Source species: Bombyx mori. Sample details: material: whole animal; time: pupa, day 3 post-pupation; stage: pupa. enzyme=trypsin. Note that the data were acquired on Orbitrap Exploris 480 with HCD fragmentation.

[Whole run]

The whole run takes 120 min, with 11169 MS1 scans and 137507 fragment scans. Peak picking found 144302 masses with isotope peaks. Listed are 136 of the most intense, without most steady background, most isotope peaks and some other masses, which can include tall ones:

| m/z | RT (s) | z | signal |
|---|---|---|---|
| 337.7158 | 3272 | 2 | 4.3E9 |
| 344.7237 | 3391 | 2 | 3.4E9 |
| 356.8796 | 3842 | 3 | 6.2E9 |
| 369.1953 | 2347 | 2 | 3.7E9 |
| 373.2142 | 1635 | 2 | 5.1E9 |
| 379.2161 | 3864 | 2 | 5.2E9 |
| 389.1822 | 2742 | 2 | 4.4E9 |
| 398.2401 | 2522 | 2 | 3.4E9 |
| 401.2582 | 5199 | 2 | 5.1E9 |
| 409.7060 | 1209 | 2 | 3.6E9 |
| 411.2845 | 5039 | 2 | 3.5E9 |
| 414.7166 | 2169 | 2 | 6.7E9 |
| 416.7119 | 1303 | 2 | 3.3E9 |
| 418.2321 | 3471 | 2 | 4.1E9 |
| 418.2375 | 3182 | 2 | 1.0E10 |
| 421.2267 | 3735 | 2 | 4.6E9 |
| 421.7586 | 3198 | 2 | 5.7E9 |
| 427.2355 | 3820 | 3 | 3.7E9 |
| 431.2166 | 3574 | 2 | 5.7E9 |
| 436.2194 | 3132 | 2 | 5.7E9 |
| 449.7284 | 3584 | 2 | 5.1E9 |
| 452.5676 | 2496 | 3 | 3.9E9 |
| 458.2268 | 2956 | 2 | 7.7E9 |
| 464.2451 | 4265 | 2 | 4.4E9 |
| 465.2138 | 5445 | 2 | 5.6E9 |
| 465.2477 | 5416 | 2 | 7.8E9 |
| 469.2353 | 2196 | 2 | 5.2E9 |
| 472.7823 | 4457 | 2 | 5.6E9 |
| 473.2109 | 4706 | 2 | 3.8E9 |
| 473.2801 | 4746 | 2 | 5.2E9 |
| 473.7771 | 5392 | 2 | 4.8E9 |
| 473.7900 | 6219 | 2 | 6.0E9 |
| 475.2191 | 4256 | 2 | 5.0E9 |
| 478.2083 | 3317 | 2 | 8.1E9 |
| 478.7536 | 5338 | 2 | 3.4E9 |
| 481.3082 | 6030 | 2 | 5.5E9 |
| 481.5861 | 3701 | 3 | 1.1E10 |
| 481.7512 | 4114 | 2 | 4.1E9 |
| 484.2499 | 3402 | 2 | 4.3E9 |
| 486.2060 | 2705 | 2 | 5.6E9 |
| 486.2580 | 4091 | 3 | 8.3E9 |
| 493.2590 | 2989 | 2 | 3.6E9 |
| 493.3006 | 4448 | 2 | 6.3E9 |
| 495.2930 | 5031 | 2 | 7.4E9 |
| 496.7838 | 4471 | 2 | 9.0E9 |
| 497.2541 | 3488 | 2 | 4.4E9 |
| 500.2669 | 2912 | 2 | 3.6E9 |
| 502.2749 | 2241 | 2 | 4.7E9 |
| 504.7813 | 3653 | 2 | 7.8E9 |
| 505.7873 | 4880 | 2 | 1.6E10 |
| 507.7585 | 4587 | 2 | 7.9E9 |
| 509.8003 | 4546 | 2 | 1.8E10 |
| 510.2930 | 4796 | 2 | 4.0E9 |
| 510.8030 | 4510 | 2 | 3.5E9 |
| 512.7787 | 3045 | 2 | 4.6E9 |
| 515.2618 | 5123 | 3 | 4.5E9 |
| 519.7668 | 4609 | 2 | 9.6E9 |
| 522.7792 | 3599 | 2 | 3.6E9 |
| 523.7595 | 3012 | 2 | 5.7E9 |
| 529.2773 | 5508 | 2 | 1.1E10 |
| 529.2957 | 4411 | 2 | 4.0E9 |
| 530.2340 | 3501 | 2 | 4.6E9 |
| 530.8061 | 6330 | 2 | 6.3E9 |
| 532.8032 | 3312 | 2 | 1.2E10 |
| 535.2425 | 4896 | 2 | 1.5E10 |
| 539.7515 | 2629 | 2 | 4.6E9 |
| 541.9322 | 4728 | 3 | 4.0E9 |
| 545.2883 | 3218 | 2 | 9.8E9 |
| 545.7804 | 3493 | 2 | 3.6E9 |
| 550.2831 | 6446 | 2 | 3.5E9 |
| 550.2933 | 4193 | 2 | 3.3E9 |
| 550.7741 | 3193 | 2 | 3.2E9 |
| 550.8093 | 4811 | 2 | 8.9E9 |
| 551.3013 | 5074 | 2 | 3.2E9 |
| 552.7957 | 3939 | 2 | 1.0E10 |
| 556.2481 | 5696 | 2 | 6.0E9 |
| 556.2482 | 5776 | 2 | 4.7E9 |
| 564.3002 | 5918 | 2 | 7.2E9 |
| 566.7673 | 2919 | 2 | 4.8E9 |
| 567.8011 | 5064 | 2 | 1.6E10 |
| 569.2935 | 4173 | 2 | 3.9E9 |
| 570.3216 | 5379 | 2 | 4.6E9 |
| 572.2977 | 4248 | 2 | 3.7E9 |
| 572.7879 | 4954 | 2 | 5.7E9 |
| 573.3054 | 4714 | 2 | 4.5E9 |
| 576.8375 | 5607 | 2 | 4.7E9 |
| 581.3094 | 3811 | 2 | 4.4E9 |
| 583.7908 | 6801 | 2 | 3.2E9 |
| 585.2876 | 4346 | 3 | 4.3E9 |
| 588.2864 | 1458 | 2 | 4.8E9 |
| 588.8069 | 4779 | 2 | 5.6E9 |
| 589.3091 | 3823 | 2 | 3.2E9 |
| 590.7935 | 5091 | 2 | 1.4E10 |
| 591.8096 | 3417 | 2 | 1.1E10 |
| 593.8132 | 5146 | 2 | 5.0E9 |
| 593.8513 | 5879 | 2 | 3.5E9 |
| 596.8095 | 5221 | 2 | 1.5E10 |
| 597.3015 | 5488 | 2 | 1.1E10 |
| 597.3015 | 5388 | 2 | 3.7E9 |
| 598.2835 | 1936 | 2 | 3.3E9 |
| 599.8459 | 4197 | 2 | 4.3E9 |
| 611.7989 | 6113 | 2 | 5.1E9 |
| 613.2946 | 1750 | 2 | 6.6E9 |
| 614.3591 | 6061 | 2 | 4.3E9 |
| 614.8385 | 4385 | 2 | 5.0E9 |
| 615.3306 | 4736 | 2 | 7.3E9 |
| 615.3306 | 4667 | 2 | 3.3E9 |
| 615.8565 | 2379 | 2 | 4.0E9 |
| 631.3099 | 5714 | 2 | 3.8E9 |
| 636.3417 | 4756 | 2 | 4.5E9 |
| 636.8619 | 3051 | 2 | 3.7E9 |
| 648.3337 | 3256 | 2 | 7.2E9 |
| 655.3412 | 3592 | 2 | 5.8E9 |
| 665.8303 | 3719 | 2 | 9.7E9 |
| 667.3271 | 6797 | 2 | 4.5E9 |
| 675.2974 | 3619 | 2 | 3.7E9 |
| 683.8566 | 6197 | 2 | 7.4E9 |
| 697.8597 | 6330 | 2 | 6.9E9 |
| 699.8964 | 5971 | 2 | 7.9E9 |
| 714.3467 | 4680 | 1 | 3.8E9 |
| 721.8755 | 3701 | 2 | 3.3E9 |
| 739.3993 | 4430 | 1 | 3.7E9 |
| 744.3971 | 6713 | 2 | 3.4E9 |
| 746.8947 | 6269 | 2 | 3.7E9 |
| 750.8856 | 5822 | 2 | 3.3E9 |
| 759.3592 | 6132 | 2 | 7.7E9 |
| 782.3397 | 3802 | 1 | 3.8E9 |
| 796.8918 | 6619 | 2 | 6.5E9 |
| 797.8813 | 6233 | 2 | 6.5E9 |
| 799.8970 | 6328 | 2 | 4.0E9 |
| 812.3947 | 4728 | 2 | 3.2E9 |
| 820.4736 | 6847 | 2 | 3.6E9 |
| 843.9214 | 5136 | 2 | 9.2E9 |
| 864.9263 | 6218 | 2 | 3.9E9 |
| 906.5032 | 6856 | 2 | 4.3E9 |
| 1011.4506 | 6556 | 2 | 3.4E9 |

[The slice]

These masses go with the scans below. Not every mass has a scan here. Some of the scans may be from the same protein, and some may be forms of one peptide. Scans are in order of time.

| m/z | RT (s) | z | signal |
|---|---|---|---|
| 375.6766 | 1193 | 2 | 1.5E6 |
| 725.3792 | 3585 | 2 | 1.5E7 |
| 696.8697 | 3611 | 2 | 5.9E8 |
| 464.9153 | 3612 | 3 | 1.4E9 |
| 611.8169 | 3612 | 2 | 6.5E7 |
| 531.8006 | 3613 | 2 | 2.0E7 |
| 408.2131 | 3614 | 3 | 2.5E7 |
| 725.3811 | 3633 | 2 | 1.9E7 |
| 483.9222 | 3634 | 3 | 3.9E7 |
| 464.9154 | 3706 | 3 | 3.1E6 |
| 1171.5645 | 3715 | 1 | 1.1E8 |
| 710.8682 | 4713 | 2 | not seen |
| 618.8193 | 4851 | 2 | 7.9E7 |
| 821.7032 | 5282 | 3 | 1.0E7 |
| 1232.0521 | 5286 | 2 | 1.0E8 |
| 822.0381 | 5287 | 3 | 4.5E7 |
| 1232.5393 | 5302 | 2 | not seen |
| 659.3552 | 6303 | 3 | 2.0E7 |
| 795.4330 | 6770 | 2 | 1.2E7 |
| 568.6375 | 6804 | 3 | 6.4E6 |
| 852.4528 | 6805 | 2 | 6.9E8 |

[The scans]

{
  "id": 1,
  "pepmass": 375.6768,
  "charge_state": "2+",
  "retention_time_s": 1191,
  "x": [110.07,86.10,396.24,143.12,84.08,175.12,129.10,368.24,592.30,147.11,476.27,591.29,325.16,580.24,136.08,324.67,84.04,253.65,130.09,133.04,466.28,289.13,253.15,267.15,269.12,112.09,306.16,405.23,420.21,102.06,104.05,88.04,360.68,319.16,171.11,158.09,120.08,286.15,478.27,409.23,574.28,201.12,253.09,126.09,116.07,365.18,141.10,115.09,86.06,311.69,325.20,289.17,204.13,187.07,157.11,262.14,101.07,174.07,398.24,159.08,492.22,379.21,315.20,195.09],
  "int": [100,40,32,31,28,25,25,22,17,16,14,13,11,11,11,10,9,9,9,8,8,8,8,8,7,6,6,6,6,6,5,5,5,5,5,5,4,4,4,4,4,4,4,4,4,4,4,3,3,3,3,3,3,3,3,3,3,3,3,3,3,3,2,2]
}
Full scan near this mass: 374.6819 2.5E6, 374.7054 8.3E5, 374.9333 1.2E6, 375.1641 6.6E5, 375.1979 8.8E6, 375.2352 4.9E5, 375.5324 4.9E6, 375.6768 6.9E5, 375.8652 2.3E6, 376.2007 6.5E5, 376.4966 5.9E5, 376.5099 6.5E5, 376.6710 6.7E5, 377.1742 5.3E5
Sequence: GLC(cam)TGDK 80%
From: Chitinase-like protein EN03 (EN03, Q9GV28), if the peptide is right
Assignments: [(86.10, "L/I immonium"), (143.12, "a2"), (84.08, "K-NH3 immonium"), (129.10, "y1-H2O"), (147.11, "y1"), (580.24, "y5"), (130.09, "y1-NH3"), (133.04, "C(cam) immonium"), (420.21, "y4"), (88.04, "D immonium"), (319.16, "y3"), (171.11, "b2"), (262.14, "y2")]

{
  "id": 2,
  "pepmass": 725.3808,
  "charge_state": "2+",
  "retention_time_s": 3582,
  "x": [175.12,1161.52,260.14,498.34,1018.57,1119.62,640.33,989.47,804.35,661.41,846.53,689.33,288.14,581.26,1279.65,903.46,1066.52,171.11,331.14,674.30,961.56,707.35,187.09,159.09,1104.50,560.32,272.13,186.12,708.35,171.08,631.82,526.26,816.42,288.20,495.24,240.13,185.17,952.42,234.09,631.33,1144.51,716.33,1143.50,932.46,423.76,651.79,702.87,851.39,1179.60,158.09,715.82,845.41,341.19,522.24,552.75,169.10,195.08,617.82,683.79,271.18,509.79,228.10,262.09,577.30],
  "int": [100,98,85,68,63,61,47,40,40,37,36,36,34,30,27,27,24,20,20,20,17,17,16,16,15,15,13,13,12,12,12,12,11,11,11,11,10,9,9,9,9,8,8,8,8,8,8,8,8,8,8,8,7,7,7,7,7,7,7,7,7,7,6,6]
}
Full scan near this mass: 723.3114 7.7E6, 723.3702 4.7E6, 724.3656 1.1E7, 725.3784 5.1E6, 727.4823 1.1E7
Sequence: GLC(cam)TGDK(cam)YPILR 75%
From: Chitinase-like protein EN03 (EN03, Q9GV28), if the peptide is right
Assignments: [(175.12, "y1"), (498.34, "y4"), (1018.57, "y8"), (1119.62, "y9"), (640.33, "y10 2+"), (661.41, "y5"), (846.53, "y6"), (1279.65, "y10"), (171.11, "b2"), (331.14, "b3"), (961.56, "y7"), (560.32, "y9 2+"), (631.82, "y10-NH3 2+"), (288.20, "y2"), (952.42, "b8"), (234.09, "int. C(cam)T-CO"), (631.33, "y10-H2O 2+"), (423.76, "y6 2+"), (158.09, "y1-NH3"), (271.18, "y2-NH3"), (509.79, "y8 2+"), (262.09, "int. C(cam)T")]

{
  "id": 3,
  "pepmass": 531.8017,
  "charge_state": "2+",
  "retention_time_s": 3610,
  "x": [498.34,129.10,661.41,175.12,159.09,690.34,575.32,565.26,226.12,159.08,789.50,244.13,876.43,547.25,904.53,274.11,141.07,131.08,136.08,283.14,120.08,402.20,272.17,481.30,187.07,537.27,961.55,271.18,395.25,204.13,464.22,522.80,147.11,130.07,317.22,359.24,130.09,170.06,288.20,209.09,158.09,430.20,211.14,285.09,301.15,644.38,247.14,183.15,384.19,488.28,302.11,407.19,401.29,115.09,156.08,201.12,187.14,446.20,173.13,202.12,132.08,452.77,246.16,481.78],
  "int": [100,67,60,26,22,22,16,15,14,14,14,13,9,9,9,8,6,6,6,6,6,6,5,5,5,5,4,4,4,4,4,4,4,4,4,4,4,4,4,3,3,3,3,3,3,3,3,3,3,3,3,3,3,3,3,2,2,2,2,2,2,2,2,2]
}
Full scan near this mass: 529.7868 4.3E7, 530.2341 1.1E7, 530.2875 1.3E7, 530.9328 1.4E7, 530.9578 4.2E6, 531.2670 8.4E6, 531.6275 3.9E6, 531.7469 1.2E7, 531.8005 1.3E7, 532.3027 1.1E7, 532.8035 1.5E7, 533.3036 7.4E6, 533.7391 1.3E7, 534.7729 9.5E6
Sequence: TGDKYPILR 99%
From: Chitinase-like protein EN03 (EN03, Q9GV28)
Assignments: [(498.34, "y4"), (661.41, "y5"), (175.12, "y1"), (565.26, "b5"), (159.08, "b2"), (789.50, "y6"), (244.13, "int. DK"), (547.25, "b5-H2O"), (904.53, "y7"), (274.11, "b3"), (141.07, "b2-H2O"), (131.08, "a2"), (136.08, "Y immonium"), (402.20, "b4"), (537.27, "a5"), (961.55, "y8"), (271.18, "y2-NH3"), (395.25, "y6 2+"), (464.22, "int. GDKY"), (522.80, "parent-H2O 2+"), (288.20, "y2"), (158.09, "y1-NH3"), (211.14, "int. PI"), (301.15, "int. GDK"), (644.38, "y5-NH3"), (183.15, "int. PI-CO"), (384.19, "b4-H2O"), (407.19, "int. DKY"), (401.29, "y3"), (452.77, "y7 2+")]

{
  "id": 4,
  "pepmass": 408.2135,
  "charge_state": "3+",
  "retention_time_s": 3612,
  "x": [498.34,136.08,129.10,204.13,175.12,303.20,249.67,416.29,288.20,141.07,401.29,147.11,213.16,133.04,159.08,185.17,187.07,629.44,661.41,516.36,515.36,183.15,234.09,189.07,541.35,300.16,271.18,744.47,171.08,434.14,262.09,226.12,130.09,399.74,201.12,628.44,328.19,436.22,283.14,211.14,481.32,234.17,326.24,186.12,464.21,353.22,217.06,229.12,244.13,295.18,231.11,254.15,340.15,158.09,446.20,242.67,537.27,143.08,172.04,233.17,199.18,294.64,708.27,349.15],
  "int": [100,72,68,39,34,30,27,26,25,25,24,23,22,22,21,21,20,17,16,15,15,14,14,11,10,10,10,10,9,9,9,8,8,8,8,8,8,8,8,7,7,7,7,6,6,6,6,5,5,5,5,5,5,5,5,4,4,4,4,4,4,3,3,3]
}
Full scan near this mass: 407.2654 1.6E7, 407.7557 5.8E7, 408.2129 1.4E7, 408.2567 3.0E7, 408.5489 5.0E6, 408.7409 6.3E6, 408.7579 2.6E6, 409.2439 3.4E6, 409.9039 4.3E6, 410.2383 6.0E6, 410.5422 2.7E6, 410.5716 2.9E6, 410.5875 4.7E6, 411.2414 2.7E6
Against scan 3, this peptide measures about 160.03 Da heavier. The two peak together, so the shorter may have broken off the longer in the ion source. Recurring here: that scan's y1, y2, y3, y4 and y5. Moved by the same mass: that scan's b3 to 434.14 (b4 here).
Sequence: C(cam)TGDKYPILR 99%
From: Chitinase-like protein EN03 (EN03, Q9GV28)
Assignments: [(498.34, "y4"), (136.08, "Y immonium"), (175.12, "y1"), (249.67, "y4 2+"), (288.20, "y2"), (401.29, "y3"), (133.04, "a1"), (661.41, "y5"), (234.09, "a2"), (271.18, "y2-NH3"), (434.14, "b4"), (262.09, "b2"), (481.32, "y4-NH3"), (464.21, "int. GDKY"), (158.09, "y1-NH3"), (708.27, "b6-NH3")]

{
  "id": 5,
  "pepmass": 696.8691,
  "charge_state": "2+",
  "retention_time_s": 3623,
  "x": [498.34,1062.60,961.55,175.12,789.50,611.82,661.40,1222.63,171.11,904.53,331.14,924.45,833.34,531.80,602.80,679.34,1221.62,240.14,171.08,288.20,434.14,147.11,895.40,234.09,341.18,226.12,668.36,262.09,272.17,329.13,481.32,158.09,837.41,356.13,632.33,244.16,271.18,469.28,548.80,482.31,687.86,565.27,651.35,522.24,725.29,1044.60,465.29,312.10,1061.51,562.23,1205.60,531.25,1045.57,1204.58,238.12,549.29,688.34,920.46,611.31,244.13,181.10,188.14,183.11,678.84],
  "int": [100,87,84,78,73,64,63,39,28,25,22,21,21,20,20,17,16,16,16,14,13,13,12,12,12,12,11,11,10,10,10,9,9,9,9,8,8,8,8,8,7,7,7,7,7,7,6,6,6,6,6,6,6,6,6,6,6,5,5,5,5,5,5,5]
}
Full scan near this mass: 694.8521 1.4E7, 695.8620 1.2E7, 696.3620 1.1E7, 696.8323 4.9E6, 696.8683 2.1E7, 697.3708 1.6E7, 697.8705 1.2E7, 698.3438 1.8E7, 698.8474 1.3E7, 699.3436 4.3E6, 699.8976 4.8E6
Against scan 4, the neutral mass is about 170.10 Da heavier. Recurring here: scan 4's y1, y2, y4 and y5.
Sequence: GLC(cam)TGDKYPILR 99%
From: Chitinase-like protein EN03 (EN03, Q9GV28)
Assignments: [(498.34, "y4"), (1062.60, "y9"), (961.55, "y8"), (175.12, "y1"), (789.50, "y6"), (611.82, "y10 2+"), (661.40, "y5"), (1222.63, "y10"), (171.11, "b2"), (904.53, "y7"), (331.14, "b3"), (531.80, "y9 2+"), (288.20, "y2"), (434.14, "int. C(cam)TGD"), (895.40, "b8"), (234.09, "int. C(cam)T-CO"), (668.36, "y11 2+"), (262.09, "int. C(cam)T"), (158.09, "y1-NH3"), (271.18, "y2-NH3"), (1205.60, "y10-NH3"), (1045.57, "y9-NH3"), (244.13, "int. DK")]

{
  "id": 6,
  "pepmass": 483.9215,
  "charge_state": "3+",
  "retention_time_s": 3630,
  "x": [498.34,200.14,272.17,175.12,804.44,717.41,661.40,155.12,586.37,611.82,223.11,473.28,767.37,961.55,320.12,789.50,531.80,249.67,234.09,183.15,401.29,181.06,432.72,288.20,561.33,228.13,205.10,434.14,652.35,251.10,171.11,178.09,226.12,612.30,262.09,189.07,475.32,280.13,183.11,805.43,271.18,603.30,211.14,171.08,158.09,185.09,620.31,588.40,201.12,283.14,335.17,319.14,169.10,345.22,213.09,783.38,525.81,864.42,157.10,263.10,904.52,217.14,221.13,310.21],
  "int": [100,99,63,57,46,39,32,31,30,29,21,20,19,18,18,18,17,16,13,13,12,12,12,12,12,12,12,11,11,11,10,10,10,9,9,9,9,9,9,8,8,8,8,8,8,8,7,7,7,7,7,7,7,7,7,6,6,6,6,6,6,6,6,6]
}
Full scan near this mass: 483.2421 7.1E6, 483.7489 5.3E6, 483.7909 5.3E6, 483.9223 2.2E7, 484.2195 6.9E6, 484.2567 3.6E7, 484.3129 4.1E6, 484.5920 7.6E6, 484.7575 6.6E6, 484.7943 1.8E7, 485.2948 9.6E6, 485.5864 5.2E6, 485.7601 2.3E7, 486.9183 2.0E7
Compared with scan 5, this peptide measures about 57.02 Da heavier. Recurring here: that scan's y2, y4, y5, y6, y7, y8, y9 2+ and y10 2+. Shifted by that mass: scan 5's b2 to 228.13.
Sequence: (cam)-GLC(cam)TGDKYPILR 70%
From: Chitinase-like protein EN03 (EN03, Q9GV28), if the peptide is right
Assignments: [(498.34, "y4"), (200.14, "a2"), (175.12, "y1"), (661.40, "y5"), (611.82, "y10 2+"), (961.55, "y8"), (789.50, "y6"), (531.80, "y9 2+"), (249.67, "y4 2+"), (234.09, "int. C(cam)T-CO"), (183.15, "int. PI-CO"), (401.29, "y3"), (288.20, "y2"), (228.13, "b2"), (434.14, "int. C(cam)TGD"), (262.09, "int. C(cam)T"), (271.18, "y2-NH3"), (603.30, "y10-NH3 2+"), (211.14, "int. PI"), (158.09, "y1-NH3"), (904.52, "y7")]

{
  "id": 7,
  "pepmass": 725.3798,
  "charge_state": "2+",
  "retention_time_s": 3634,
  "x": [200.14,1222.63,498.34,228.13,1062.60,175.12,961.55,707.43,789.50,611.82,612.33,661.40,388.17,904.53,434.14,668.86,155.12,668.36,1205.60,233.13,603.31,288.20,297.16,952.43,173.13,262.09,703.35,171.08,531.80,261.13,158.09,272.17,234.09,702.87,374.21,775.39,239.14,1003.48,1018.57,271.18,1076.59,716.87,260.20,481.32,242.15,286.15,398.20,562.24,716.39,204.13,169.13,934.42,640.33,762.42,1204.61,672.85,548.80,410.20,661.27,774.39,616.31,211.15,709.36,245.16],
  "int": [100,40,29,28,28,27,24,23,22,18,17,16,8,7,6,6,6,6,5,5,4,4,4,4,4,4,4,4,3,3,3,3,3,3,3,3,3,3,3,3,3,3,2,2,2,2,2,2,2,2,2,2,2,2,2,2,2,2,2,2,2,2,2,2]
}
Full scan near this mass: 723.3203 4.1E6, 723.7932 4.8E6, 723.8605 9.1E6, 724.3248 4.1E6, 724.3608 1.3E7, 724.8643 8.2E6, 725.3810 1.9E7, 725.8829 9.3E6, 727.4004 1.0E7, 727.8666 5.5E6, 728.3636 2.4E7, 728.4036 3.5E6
Compared with scan 5, this peptide measures about 57.02 Da heavier. Shared peaks include that scan's y6, y7, y8, y9, y9 2+, y10, y10 2+ and y11 2+. Shifted by that mass: scan 5's b2 to 228.13, b3 to 388.17, b8 to 952.43.
Sequence: (cam)-GLC(cam)TGDKYPILR 80%
From: Chitinase-like protein EN03 (EN03, Q9GV28), if the peptide is right
Assignments: [(200.14, "a2"), (1222.63, "y10"), (498.34, "y4"), (228.13, "b2"), (1062.60, "y9"), (175.12, "y1"), (961.55, "y8"), (789.50, "y6"), (611.82, "y10 2+"), (661.40, "y5"), (388.17, "b3"), (904.53, "y7"), (434.14, "int. C(cam)TGD"), (668.86, "y11 2+ iso1"), (668.36, "y11 2+"), (1205.60, "y10-NH3"), (603.31, "y10-NH3 2+"), (288.20, "y2"), (952.43, "b8"), (262.09, "int. C(cam)T"), (531.80, "y9 2+"), (261.13, "int. YP"), (158.09, "y1-NH3"), (234.09, "int. C(cam)T-CO"), (374.21, "int. YPI"), (271.18, "y2-NH3"), (716.87, "parent-NH3 2+"), (934.42, "b8-H2O"), (1204.61, "y10-H2O"), (211.15, "int. PI")]

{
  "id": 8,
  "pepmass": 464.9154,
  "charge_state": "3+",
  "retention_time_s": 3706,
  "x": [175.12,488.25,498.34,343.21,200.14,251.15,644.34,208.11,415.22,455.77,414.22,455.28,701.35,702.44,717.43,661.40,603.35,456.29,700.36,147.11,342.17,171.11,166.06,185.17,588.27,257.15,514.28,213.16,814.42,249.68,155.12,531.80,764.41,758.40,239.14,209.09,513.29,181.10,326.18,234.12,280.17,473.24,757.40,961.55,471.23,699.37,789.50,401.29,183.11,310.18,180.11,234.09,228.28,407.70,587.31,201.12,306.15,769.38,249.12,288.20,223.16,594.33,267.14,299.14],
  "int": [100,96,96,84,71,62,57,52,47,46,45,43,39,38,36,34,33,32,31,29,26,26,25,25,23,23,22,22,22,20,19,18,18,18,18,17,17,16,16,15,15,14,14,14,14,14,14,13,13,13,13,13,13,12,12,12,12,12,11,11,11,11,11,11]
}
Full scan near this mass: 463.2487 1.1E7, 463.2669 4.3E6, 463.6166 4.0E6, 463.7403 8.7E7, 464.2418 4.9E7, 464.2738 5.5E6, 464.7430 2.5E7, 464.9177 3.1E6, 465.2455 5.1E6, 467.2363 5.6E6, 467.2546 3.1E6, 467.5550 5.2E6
The same neutral mass as scan 5, at another charge. Shared peaks include that scan's b2, y1, y2, y4, y5, y6, y8 and y9 2+.
Sequence: GLC(cam)TGDKYPILR 99%
From: Chitinase-like protein EN03 (EN03, Q9GV28)
Assignments: [(175.12, "y1"), (498.34, "y4"), (661.40, "y5"), (171.11, "b2"), (249.68, "y4 2+"), (531.80, "y9 2+"), (961.55, "y8"), (789.50, "y6"), (401.29, "y3"), (288.20, "y2")]

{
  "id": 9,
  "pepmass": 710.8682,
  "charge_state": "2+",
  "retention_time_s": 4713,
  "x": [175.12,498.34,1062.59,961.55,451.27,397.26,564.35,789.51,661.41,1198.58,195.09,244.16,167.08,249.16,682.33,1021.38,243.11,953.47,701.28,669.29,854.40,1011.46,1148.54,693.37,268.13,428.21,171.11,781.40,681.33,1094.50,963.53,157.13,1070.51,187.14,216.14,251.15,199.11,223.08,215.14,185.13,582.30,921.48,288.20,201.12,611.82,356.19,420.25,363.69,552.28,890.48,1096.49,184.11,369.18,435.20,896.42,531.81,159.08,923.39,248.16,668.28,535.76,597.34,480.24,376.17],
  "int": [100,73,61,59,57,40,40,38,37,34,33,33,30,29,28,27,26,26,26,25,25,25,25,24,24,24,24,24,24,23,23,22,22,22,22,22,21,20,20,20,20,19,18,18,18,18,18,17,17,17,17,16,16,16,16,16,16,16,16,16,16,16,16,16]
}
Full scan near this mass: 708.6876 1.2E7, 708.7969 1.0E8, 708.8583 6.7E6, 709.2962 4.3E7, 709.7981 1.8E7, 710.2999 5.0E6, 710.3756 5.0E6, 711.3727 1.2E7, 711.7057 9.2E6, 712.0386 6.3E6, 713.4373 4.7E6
Against scan 8, the neutral mass is about 28.00 Da heavier. Recurring here: that scan's y1, y2, y4, y5, y6, y8 and y9 2+. Shifted by that mass: that scan's b2 to 199.11.
Sequence: (fo)-GLC(cam)TGDKYPILR 80%
From: Chitinase-like protein EN03 (EN03, Q9GV28), if the peptide is right
Assignments: [(175.12, "y1"), (498.34, "y4"), (1062.59, "y9"), (961.55, "y8"), (789.51, "y6"), (661.41, "y5"), (171.11, "a2"), (199.11, "b2"), (288.20, "y2"), (611.82, "y10 2+"), (531.81, "y9 2+"), (923.39, "b8")]

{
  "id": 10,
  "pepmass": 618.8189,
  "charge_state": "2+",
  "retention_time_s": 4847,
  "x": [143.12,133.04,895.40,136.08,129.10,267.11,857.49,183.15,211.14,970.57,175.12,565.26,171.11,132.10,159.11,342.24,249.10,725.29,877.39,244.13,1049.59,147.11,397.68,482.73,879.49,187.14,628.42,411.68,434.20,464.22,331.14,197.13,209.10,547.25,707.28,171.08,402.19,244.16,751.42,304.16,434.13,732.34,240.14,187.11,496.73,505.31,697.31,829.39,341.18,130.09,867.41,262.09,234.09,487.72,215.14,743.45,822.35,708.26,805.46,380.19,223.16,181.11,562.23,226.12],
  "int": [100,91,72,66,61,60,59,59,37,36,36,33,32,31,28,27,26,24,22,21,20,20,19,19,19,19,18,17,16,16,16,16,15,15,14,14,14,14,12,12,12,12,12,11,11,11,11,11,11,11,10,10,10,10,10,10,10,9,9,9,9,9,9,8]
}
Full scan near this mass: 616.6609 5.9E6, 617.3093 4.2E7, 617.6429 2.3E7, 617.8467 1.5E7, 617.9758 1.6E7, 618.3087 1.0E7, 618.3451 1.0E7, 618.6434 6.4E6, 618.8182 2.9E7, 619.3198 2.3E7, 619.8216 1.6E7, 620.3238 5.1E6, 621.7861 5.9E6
Against scan 5, this peptide measures about 156.10 Da lighter. The peaks in common include scan 5's b2, b3 and b8. Shifted by that mass: that scan's y2 to 132.10 (y1 here), y4 to 342.24 (y3 here), y5 to 505.31 (y4 here), y8 to 805.46 (y7 here).
Sequence: GLC(cam)TGDKYPIL 99%
From: Chitinase-like protein EN03 (EN03, Q9GV28)
Assignments: [(143.12, "a2"), (133.04, "C(cam) immonium"), (895.40, "b8"), (136.08, "Y immonium"), (171.11, "b2"), (132.10, "y1"), (342.24, "y3"), (877.39, "b8-H2O"), (464.22, "int. GDKY"), (331.14, "b3"), (732.34, "b7"), (496.73, "b9 2+"), (505.31, "y4"), (867.41, "a8"), (487.72, "b9-H2O 2+"), (805.46, "y7")]

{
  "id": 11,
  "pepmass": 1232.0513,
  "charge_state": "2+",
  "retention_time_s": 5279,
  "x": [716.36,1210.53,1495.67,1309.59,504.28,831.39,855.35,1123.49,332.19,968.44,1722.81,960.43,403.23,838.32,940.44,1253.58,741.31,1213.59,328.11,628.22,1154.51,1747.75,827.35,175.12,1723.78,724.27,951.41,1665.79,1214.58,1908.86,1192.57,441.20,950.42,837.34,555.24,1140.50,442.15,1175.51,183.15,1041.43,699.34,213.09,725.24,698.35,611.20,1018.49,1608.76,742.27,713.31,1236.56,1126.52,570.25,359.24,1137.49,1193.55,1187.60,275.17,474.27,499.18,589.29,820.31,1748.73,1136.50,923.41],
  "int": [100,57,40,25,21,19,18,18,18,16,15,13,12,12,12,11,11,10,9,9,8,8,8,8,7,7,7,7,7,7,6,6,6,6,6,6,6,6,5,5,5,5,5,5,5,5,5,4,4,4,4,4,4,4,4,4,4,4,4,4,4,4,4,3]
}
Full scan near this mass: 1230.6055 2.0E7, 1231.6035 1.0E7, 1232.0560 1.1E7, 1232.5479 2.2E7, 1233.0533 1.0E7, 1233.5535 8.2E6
Sequence: LPDDNGEGGIWVSYEDPDTAGQK 99%
From: Chitinase-like protein EN03 (EN03, Q9GV28)
Assignments: [(716.36, "y7"), (1210.53, "y11"), (1495.67, "y13"), (1309.59, "y12"), (504.28, "y5"), (831.39, "y8"), (855.35, "b9"), (1123.49, "y10"), (332.19, "y3"), (968.44, "b10"), (1722.81, "y16"), (960.43, "y9"), (403.23, "y4"), (838.32, "b9-NH3"), (940.44, "a10"), (1253.58, "b12"), (741.31, "b7"), (328.11, "int. PDD"), (628.22, "int. PDDNGE"), (1154.51, "b11"), (1747.75, "b16"), (827.35, "a9"), (724.27, "b7-NH3"), (951.41, "b10-NH3"), (1665.79, "y15"), (1908.86, "y18"), (441.20, "b4"), (950.42, "b10-H2O"), (837.34, "b9-H2O"), (555.24, "b5"), (1175.51, "y22 2+"), (183.15, "a2"), (213.09, "int. PD"), (698.35, "y7-H2O"), (1608.76, "y14"), (713.31, "a7"), (1236.56, "b12-NH3"), (1126.52, "a11"), (570.25, "int. PDTAGQ"), (1137.49, "b11-NH3"), (275.17, "y2"), (499.18, "int. PDDNG"), (1136.50, "b11-H2O")]

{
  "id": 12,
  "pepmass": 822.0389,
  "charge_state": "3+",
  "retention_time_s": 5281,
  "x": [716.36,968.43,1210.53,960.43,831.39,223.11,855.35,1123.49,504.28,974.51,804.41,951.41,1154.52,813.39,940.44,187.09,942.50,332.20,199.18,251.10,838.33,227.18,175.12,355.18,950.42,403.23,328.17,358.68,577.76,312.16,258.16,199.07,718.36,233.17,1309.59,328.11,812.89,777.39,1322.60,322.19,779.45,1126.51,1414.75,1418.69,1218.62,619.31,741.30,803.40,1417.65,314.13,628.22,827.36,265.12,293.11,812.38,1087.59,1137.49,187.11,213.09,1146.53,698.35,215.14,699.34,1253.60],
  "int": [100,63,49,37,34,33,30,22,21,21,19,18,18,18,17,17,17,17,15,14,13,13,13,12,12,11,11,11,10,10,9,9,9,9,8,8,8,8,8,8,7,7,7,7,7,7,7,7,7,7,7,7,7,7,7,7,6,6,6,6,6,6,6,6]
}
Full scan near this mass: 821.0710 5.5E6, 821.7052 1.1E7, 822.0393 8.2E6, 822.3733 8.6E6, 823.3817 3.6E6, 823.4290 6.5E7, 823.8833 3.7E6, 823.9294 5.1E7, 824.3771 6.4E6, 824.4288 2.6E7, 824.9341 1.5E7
Sequence: LPDDNGEGGIWVSYEDPDTAGQK as its M+1 isotope 99%
From: Chitinase-like protein EN03 (EN03, Q9GV28)
Assignments: [(716.36, "y7"), (968.43, "b10"), (1210.53, "y11"), (960.43, "y9"), (831.39, "y8"), (223.11, "int. SY-CO"), (855.35, "b9"), (1123.49, "y10"), (504.28, "y5"), (951.41, "b10-NH3"), (1154.52, "b11"), (940.44, "a10"), (332.20, "y3"), (251.10, "int. SY"), (838.33, "b9-NH3"), (950.42, "b10-H2O"), (403.23, "y4"), (358.68, "y7 2+"), (1309.59, "y12"), (328.11, "int. PDD"), (1322.60, "b13-H2O"), (619.31, "y6"), (314.13, "int. PDT"), (827.36, "a9"), (265.12, "int. YE-CO"), (293.11, "int. YE"), (1137.49, "b11-NH3"), (187.11, "int. VS"), (213.09, "int. PD"), (698.35, "y7-H2O"), (699.34, "y7-NH3"), (1253.60, "b12")]

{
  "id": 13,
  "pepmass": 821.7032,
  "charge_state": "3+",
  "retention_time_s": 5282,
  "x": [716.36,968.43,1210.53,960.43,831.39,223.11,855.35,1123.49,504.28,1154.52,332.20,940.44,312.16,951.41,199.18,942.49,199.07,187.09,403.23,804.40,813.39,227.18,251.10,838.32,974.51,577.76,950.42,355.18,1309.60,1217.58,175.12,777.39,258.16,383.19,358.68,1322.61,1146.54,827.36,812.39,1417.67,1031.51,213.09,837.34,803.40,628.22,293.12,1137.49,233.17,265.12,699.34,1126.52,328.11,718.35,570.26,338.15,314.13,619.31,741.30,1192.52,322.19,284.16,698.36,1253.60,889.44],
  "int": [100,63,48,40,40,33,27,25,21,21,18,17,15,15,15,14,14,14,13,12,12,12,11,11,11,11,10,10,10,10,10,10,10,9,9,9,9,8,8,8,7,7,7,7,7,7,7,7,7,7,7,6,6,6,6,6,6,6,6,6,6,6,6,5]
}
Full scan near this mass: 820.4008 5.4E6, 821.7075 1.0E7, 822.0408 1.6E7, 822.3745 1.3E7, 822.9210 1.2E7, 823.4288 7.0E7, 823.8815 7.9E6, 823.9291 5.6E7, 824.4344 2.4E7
The same neutral mass as scan 11, in a different charge state and at about the same time. The peaks in common include scan 11's y4, y5, y7, y8, y9, y10, y11 and y12.
Sequence: LPDDNGEGGIWVSYEDPDTAGQK 99%
From: Chitinase-like protein EN03 (EN03, Q9GV28)
Assignments: [(716.36, "y7"), (968.43, "b10"), (1210.53, "y11"), (960.43, "y9"), (831.39, "y8"), (223.11, "int. SY-CO"), (855.35, "b9"), (1123.49, "y10"), (504.28, "y5"), (1154.52, "b11"), (332.20, "y3"), (940.44, "a10"), (951.41, "b10-NH3"), (403.23, "y4"), (251.10, "int. SY"), (838.32, "b9-NH3"), (950.42, "b10-H2O"), (1309.60, "y12"), (358.68, "y7 2+"), (1322.61, "b13-H2O"), (827.36, "a9"), (213.09, "int. PD"), (837.34, "b9-H2O"), (293.12, "int. YE"), (1137.49, "b11-NH3"), (265.12, "int. YE-CO"), (699.34, "y7-NH3"), (1126.52, "a11"), (328.11, "int. PDD"), (570.26, "int. PDTAGQ"), (314.13, "int. PDT"), (619.31, "y6"), (741.30, "b7"), (1192.52, "y11-H2O"), (698.36, "y7-H2O"), (1253.60, "b12")]
Likely co-fragmented peptide: LLAEADAADQWIAEK, 2+, precursor 822.42. Ions: b2 227.18, y7 889.44, y9 1031.51, y10 1146.54, y11 1217.58, y13 1417.67

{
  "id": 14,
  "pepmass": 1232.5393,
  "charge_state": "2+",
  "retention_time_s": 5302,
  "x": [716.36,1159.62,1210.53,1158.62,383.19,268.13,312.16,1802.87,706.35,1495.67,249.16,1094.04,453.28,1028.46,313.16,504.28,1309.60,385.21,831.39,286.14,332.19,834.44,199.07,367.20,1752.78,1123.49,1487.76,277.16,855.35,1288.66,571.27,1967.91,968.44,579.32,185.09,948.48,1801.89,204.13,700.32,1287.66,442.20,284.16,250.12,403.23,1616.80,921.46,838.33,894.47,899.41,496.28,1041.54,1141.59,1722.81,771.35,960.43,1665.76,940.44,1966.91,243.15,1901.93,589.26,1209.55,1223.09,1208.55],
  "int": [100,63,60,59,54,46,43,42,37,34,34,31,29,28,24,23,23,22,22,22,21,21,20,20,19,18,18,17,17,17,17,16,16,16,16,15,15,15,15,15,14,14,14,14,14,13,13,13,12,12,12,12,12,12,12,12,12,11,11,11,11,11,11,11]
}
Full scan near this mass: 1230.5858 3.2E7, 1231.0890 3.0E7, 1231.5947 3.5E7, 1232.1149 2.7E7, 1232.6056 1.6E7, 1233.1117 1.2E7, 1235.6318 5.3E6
Sequence: LPDDNGEGGIWVSYEDPDTAGQK as its M+1 isotope 65%; LPDDN(deam)GEGGIWVSYEDPDTAGQK 20%
The extra dalton could be deamidation or an isotope peak.
From: Chitinase-like protein EN03 (EN03, Q9GV28)
Assignments for the leading candidate: [(716.36, "y7"), (1210.53, "y11"), (1495.67, "y13"), (504.28, "y5"), (1309.60, "y12"), (831.39, "y8"), (332.19, "y3"), (1123.49, "y10"), (855.35, "b9"), (968.44, "b10"), (442.20, "int. PDTAG"), (403.23, "y4"), (838.33, "b9-NH3"), (1722.81, "y16"), (960.43, "y9"), (940.44, "a10")]

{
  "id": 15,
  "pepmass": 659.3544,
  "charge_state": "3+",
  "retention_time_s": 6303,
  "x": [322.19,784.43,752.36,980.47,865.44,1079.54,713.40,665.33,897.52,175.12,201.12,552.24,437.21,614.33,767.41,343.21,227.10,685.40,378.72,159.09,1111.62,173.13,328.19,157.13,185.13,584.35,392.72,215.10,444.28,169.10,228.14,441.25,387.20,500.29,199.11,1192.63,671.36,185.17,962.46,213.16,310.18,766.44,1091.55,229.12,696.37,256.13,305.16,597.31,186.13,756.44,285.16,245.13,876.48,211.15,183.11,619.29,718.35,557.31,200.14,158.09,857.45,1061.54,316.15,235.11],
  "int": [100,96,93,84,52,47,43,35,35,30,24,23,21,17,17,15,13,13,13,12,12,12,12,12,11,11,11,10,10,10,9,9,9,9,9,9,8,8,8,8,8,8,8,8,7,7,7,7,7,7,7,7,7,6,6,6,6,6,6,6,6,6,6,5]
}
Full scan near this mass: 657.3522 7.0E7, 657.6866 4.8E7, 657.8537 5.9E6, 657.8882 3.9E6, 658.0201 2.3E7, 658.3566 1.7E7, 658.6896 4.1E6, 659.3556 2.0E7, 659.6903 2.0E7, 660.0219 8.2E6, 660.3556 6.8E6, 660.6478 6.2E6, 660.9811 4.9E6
Sequence: (cam)-SKNLGGVAIVDLSLDDFR 35%; SK(cam)NLGGVAIVDLSLDDFR 35%
The fragments leave the site open.
From: Chitinase-like protein EN03 (EN03, Q9GV28), if the peptide is right
Assignments for the leading candidate: [(322.19, "y2"), (784.43, "b8"), (752.36, "y6"), (980.47, "y8"), (865.44, "y7"), (1079.54, "y9"), (713.40, "b7"), (665.33, "y5"), (897.52, "b9"), (175.12, "y1"), (201.12, "int. LS"), (552.24, "y4"), (437.21, "y3"), (614.33, "b6"), (767.41, "b8-NH3"), (685.40, "a7"), (1111.62, "b11"), (173.13, "int. LS-CO"), (157.13, "int. AI-CO"), (185.13, "int. AI"), (392.72, "b8 2+"), (215.10, "int. VD"), (228.14, "int. NL"), (387.20, "b3"), (500.29, "b4"), (1192.63, "y10"), (185.17, "int. IV-CO"), (962.46, "y8-H2O"), (213.16, "int. IV"), (229.12, "int. DL"), (696.37, "b7-NH3"), (256.13, "b2-NH3"), (305.16, "y2-NH3"), (597.31, "b6-NH3"), (756.44, "a8"), (285.16, "int. NLG"), (183.11, "int. LS-H2O"), (557.31, "b5"), (200.14, "int. NL-CO"), (158.09, "y1-NH3"), (316.15, "int. DLS")]

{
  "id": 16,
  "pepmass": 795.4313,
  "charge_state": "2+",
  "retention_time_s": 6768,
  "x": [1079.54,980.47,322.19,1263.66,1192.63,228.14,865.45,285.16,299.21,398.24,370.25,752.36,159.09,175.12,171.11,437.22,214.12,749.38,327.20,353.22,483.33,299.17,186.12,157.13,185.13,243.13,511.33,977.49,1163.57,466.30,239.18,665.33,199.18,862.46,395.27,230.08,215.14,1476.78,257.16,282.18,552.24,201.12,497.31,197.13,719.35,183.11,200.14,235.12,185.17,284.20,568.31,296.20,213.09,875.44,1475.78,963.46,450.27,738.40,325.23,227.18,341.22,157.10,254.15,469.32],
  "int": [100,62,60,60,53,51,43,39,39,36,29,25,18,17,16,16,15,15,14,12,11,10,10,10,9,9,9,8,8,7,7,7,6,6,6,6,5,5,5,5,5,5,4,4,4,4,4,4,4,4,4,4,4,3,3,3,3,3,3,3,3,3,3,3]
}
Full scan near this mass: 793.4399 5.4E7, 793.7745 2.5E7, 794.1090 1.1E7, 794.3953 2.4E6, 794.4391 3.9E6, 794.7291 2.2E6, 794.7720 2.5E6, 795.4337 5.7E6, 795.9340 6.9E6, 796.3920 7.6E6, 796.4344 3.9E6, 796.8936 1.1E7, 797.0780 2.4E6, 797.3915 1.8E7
Sequence: LGGVAIVDLSLDDFR 99%
From: Chitinase-like protein EN03 (EN03, Q9GV28)
Assignments: [(1079.54, "y9"), (980.47, "y8"), (322.19, "y2"), (1263.66, "y11"), (1192.63, "y10"), (228.14, "b3"), (865.45, "y7"), (285.16, "int. GGVA"), (299.21, "a4"), (398.24, "b5"), (370.25, "a5"), (752.36, "y6"), (175.12, "y1"), (171.11, "b2"), (437.22, "y3"), (214.12, "int. GGV"), (327.20, "b4"), (483.33, "a6"), (157.13, "int. AI-CO"), (185.13, "int. AI"), (511.33, "b6"), (665.33, "y5"), (1476.78, "y14"), (552.24, "y4"), (201.12, "int. LS"), (183.11, "int. LS-H2O"), (200.14, "a3"), (284.20, "int. VAI"), (341.22, "int. GVAI"), (157.10, "int. GV")]

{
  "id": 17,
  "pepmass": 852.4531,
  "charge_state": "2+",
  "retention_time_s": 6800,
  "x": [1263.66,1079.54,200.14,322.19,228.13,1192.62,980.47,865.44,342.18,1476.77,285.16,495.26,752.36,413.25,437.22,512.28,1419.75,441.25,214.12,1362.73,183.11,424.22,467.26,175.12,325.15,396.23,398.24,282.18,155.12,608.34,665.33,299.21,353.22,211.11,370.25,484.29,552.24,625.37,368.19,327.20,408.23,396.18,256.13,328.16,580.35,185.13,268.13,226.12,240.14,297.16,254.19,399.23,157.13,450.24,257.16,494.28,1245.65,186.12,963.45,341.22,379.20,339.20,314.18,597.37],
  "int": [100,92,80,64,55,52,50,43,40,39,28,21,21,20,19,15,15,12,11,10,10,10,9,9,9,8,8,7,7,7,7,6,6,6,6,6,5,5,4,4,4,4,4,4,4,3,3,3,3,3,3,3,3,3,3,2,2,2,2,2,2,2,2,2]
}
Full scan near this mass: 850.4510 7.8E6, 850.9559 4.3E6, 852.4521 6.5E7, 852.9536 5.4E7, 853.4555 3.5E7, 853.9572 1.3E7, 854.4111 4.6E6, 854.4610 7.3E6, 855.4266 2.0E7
Against scan 16, this peptide measures about 114.04 Da heavier. Recurring here: that scan's y5, y6, y7, y8, y9, y10, y11 and y14. Shifted by that mass: that scan's b2 to 285.16 (b3 here), b3 to 342.18 (b4 here), b4 to 441.25 (b5 here), b5 to 512.28 (b6 here), b6 to 625.37 (b7 here).
Sequence: NLGGVAIVDLSLDDFR 99%
From: Chitinase-like protein EN03 (EN03, Q9GV28)
Assignments: [(1263.66, "y11"), (1079.54, "y9"), (200.14, "a2"), (322.19, "y2"), (228.13, "b2"), (1192.62, "y10"), (980.47, "y8"), (865.44, "y7"), (342.18, "b4"), (1476.77, "y14"), (285.16, "b3"), (495.26, "b6-NH3"), (752.36, "y6"), (413.25, "a5"), (437.22, "y3"), (512.28, "b6"), (1419.75, "y13"), (441.25, "b5"), (214.12, "int. GGV"), (1362.73, "y12"), (424.22, "b5-NH3"), (175.12, "y1"), (325.15, "b4-NH3"), (608.34, "b7-NH3"), (665.33, "y5"), (211.11, "b2-NH3"), (484.29, "a6"), (552.24, "y4"), (625.37, "b7"), (327.20, "int. LGGV"), (185.13, "int. AI"), (268.13, "b3-NH3"), (399.23, "int. AIVD"), (157.13, "int. AI-CO"), (257.16, "a3"), (494.28, "b6-H2O"), (1245.65, "y11-H2O"), (963.45, "y8-NH3"), (341.22, "int. GVAI"), (314.18, "a4"), (597.37, "a7")]

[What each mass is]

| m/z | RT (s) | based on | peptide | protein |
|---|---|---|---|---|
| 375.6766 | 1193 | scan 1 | GLC(cam)TGDK (uncertain) | EN03, if the peptide is right |
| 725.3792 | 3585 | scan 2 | GLC(cam)TGDK(cam)YPILR (uncertain) | EN03, if the peptide is right |
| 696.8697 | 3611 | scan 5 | GLC(cam)TGDKYPILR | EN03 |
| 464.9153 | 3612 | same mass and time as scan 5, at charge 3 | GLC(cam)TGDKYPILR | EN03 |
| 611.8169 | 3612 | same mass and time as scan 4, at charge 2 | C(cam)TGDKYPILR | EN03 |
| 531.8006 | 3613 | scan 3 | TGDKYPILR | EN03 |
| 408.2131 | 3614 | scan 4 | C(cam)TGDKYPILR | EN03 |
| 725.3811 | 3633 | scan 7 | (cam)-GLC(cam)TGDKYPILR (uncertain) | EN03, if the peptide is right |
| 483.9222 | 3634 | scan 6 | (cam)-GLC(cam)TGDKYPILR (uncertain) | EN03, if the peptide is right |
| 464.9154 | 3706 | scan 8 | GLC(cam)TGDKYPILR | EN03 |
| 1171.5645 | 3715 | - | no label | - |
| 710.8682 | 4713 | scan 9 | (fo)-GLC(cam)TGDKYPILR (uncertain) | EN03, if the peptide is right |
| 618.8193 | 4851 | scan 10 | GLC(cam)TGDKYPIL | EN03 |
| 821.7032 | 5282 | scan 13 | LPDDNGEGGIWVSYEDPDTAGQK | EN03 |
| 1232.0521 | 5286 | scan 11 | LPDDNGEGGIWVSYEDPDTAGQK | EN03 |
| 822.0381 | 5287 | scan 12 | LPDDNGEGGIWVSYEDPDTAGQK as its M+1 isotope | EN03 |
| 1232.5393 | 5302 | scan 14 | LPDDNGEGGIWVSYEDPDTAGQK as its M+1 isotope (uncertain) | EN03 |
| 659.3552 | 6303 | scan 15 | (cam)-SKNLGGVAIVDLSLDDFR (only a guess) | EN03, if the peptide is right |
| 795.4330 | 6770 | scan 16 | LGGVAIVDLSLDDFR | EN03 |
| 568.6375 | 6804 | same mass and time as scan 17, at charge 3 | NLGGVAIVDLSLDDFR | EN03 |
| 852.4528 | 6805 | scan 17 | NLGGVAIVDLSLDDFR | EN03 |

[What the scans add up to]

- Scans 3, 4, 5, 8, 10, 11, 12, 13, 14, 16 and 17: 7 peptides of Chitinase-like protein EN03 (EN03, Q9GV28). These scans cover residues 370-392 and 400-427 of its 433 residues. Scans 1, 2, 6, 7, 9 and 15 may belong here too.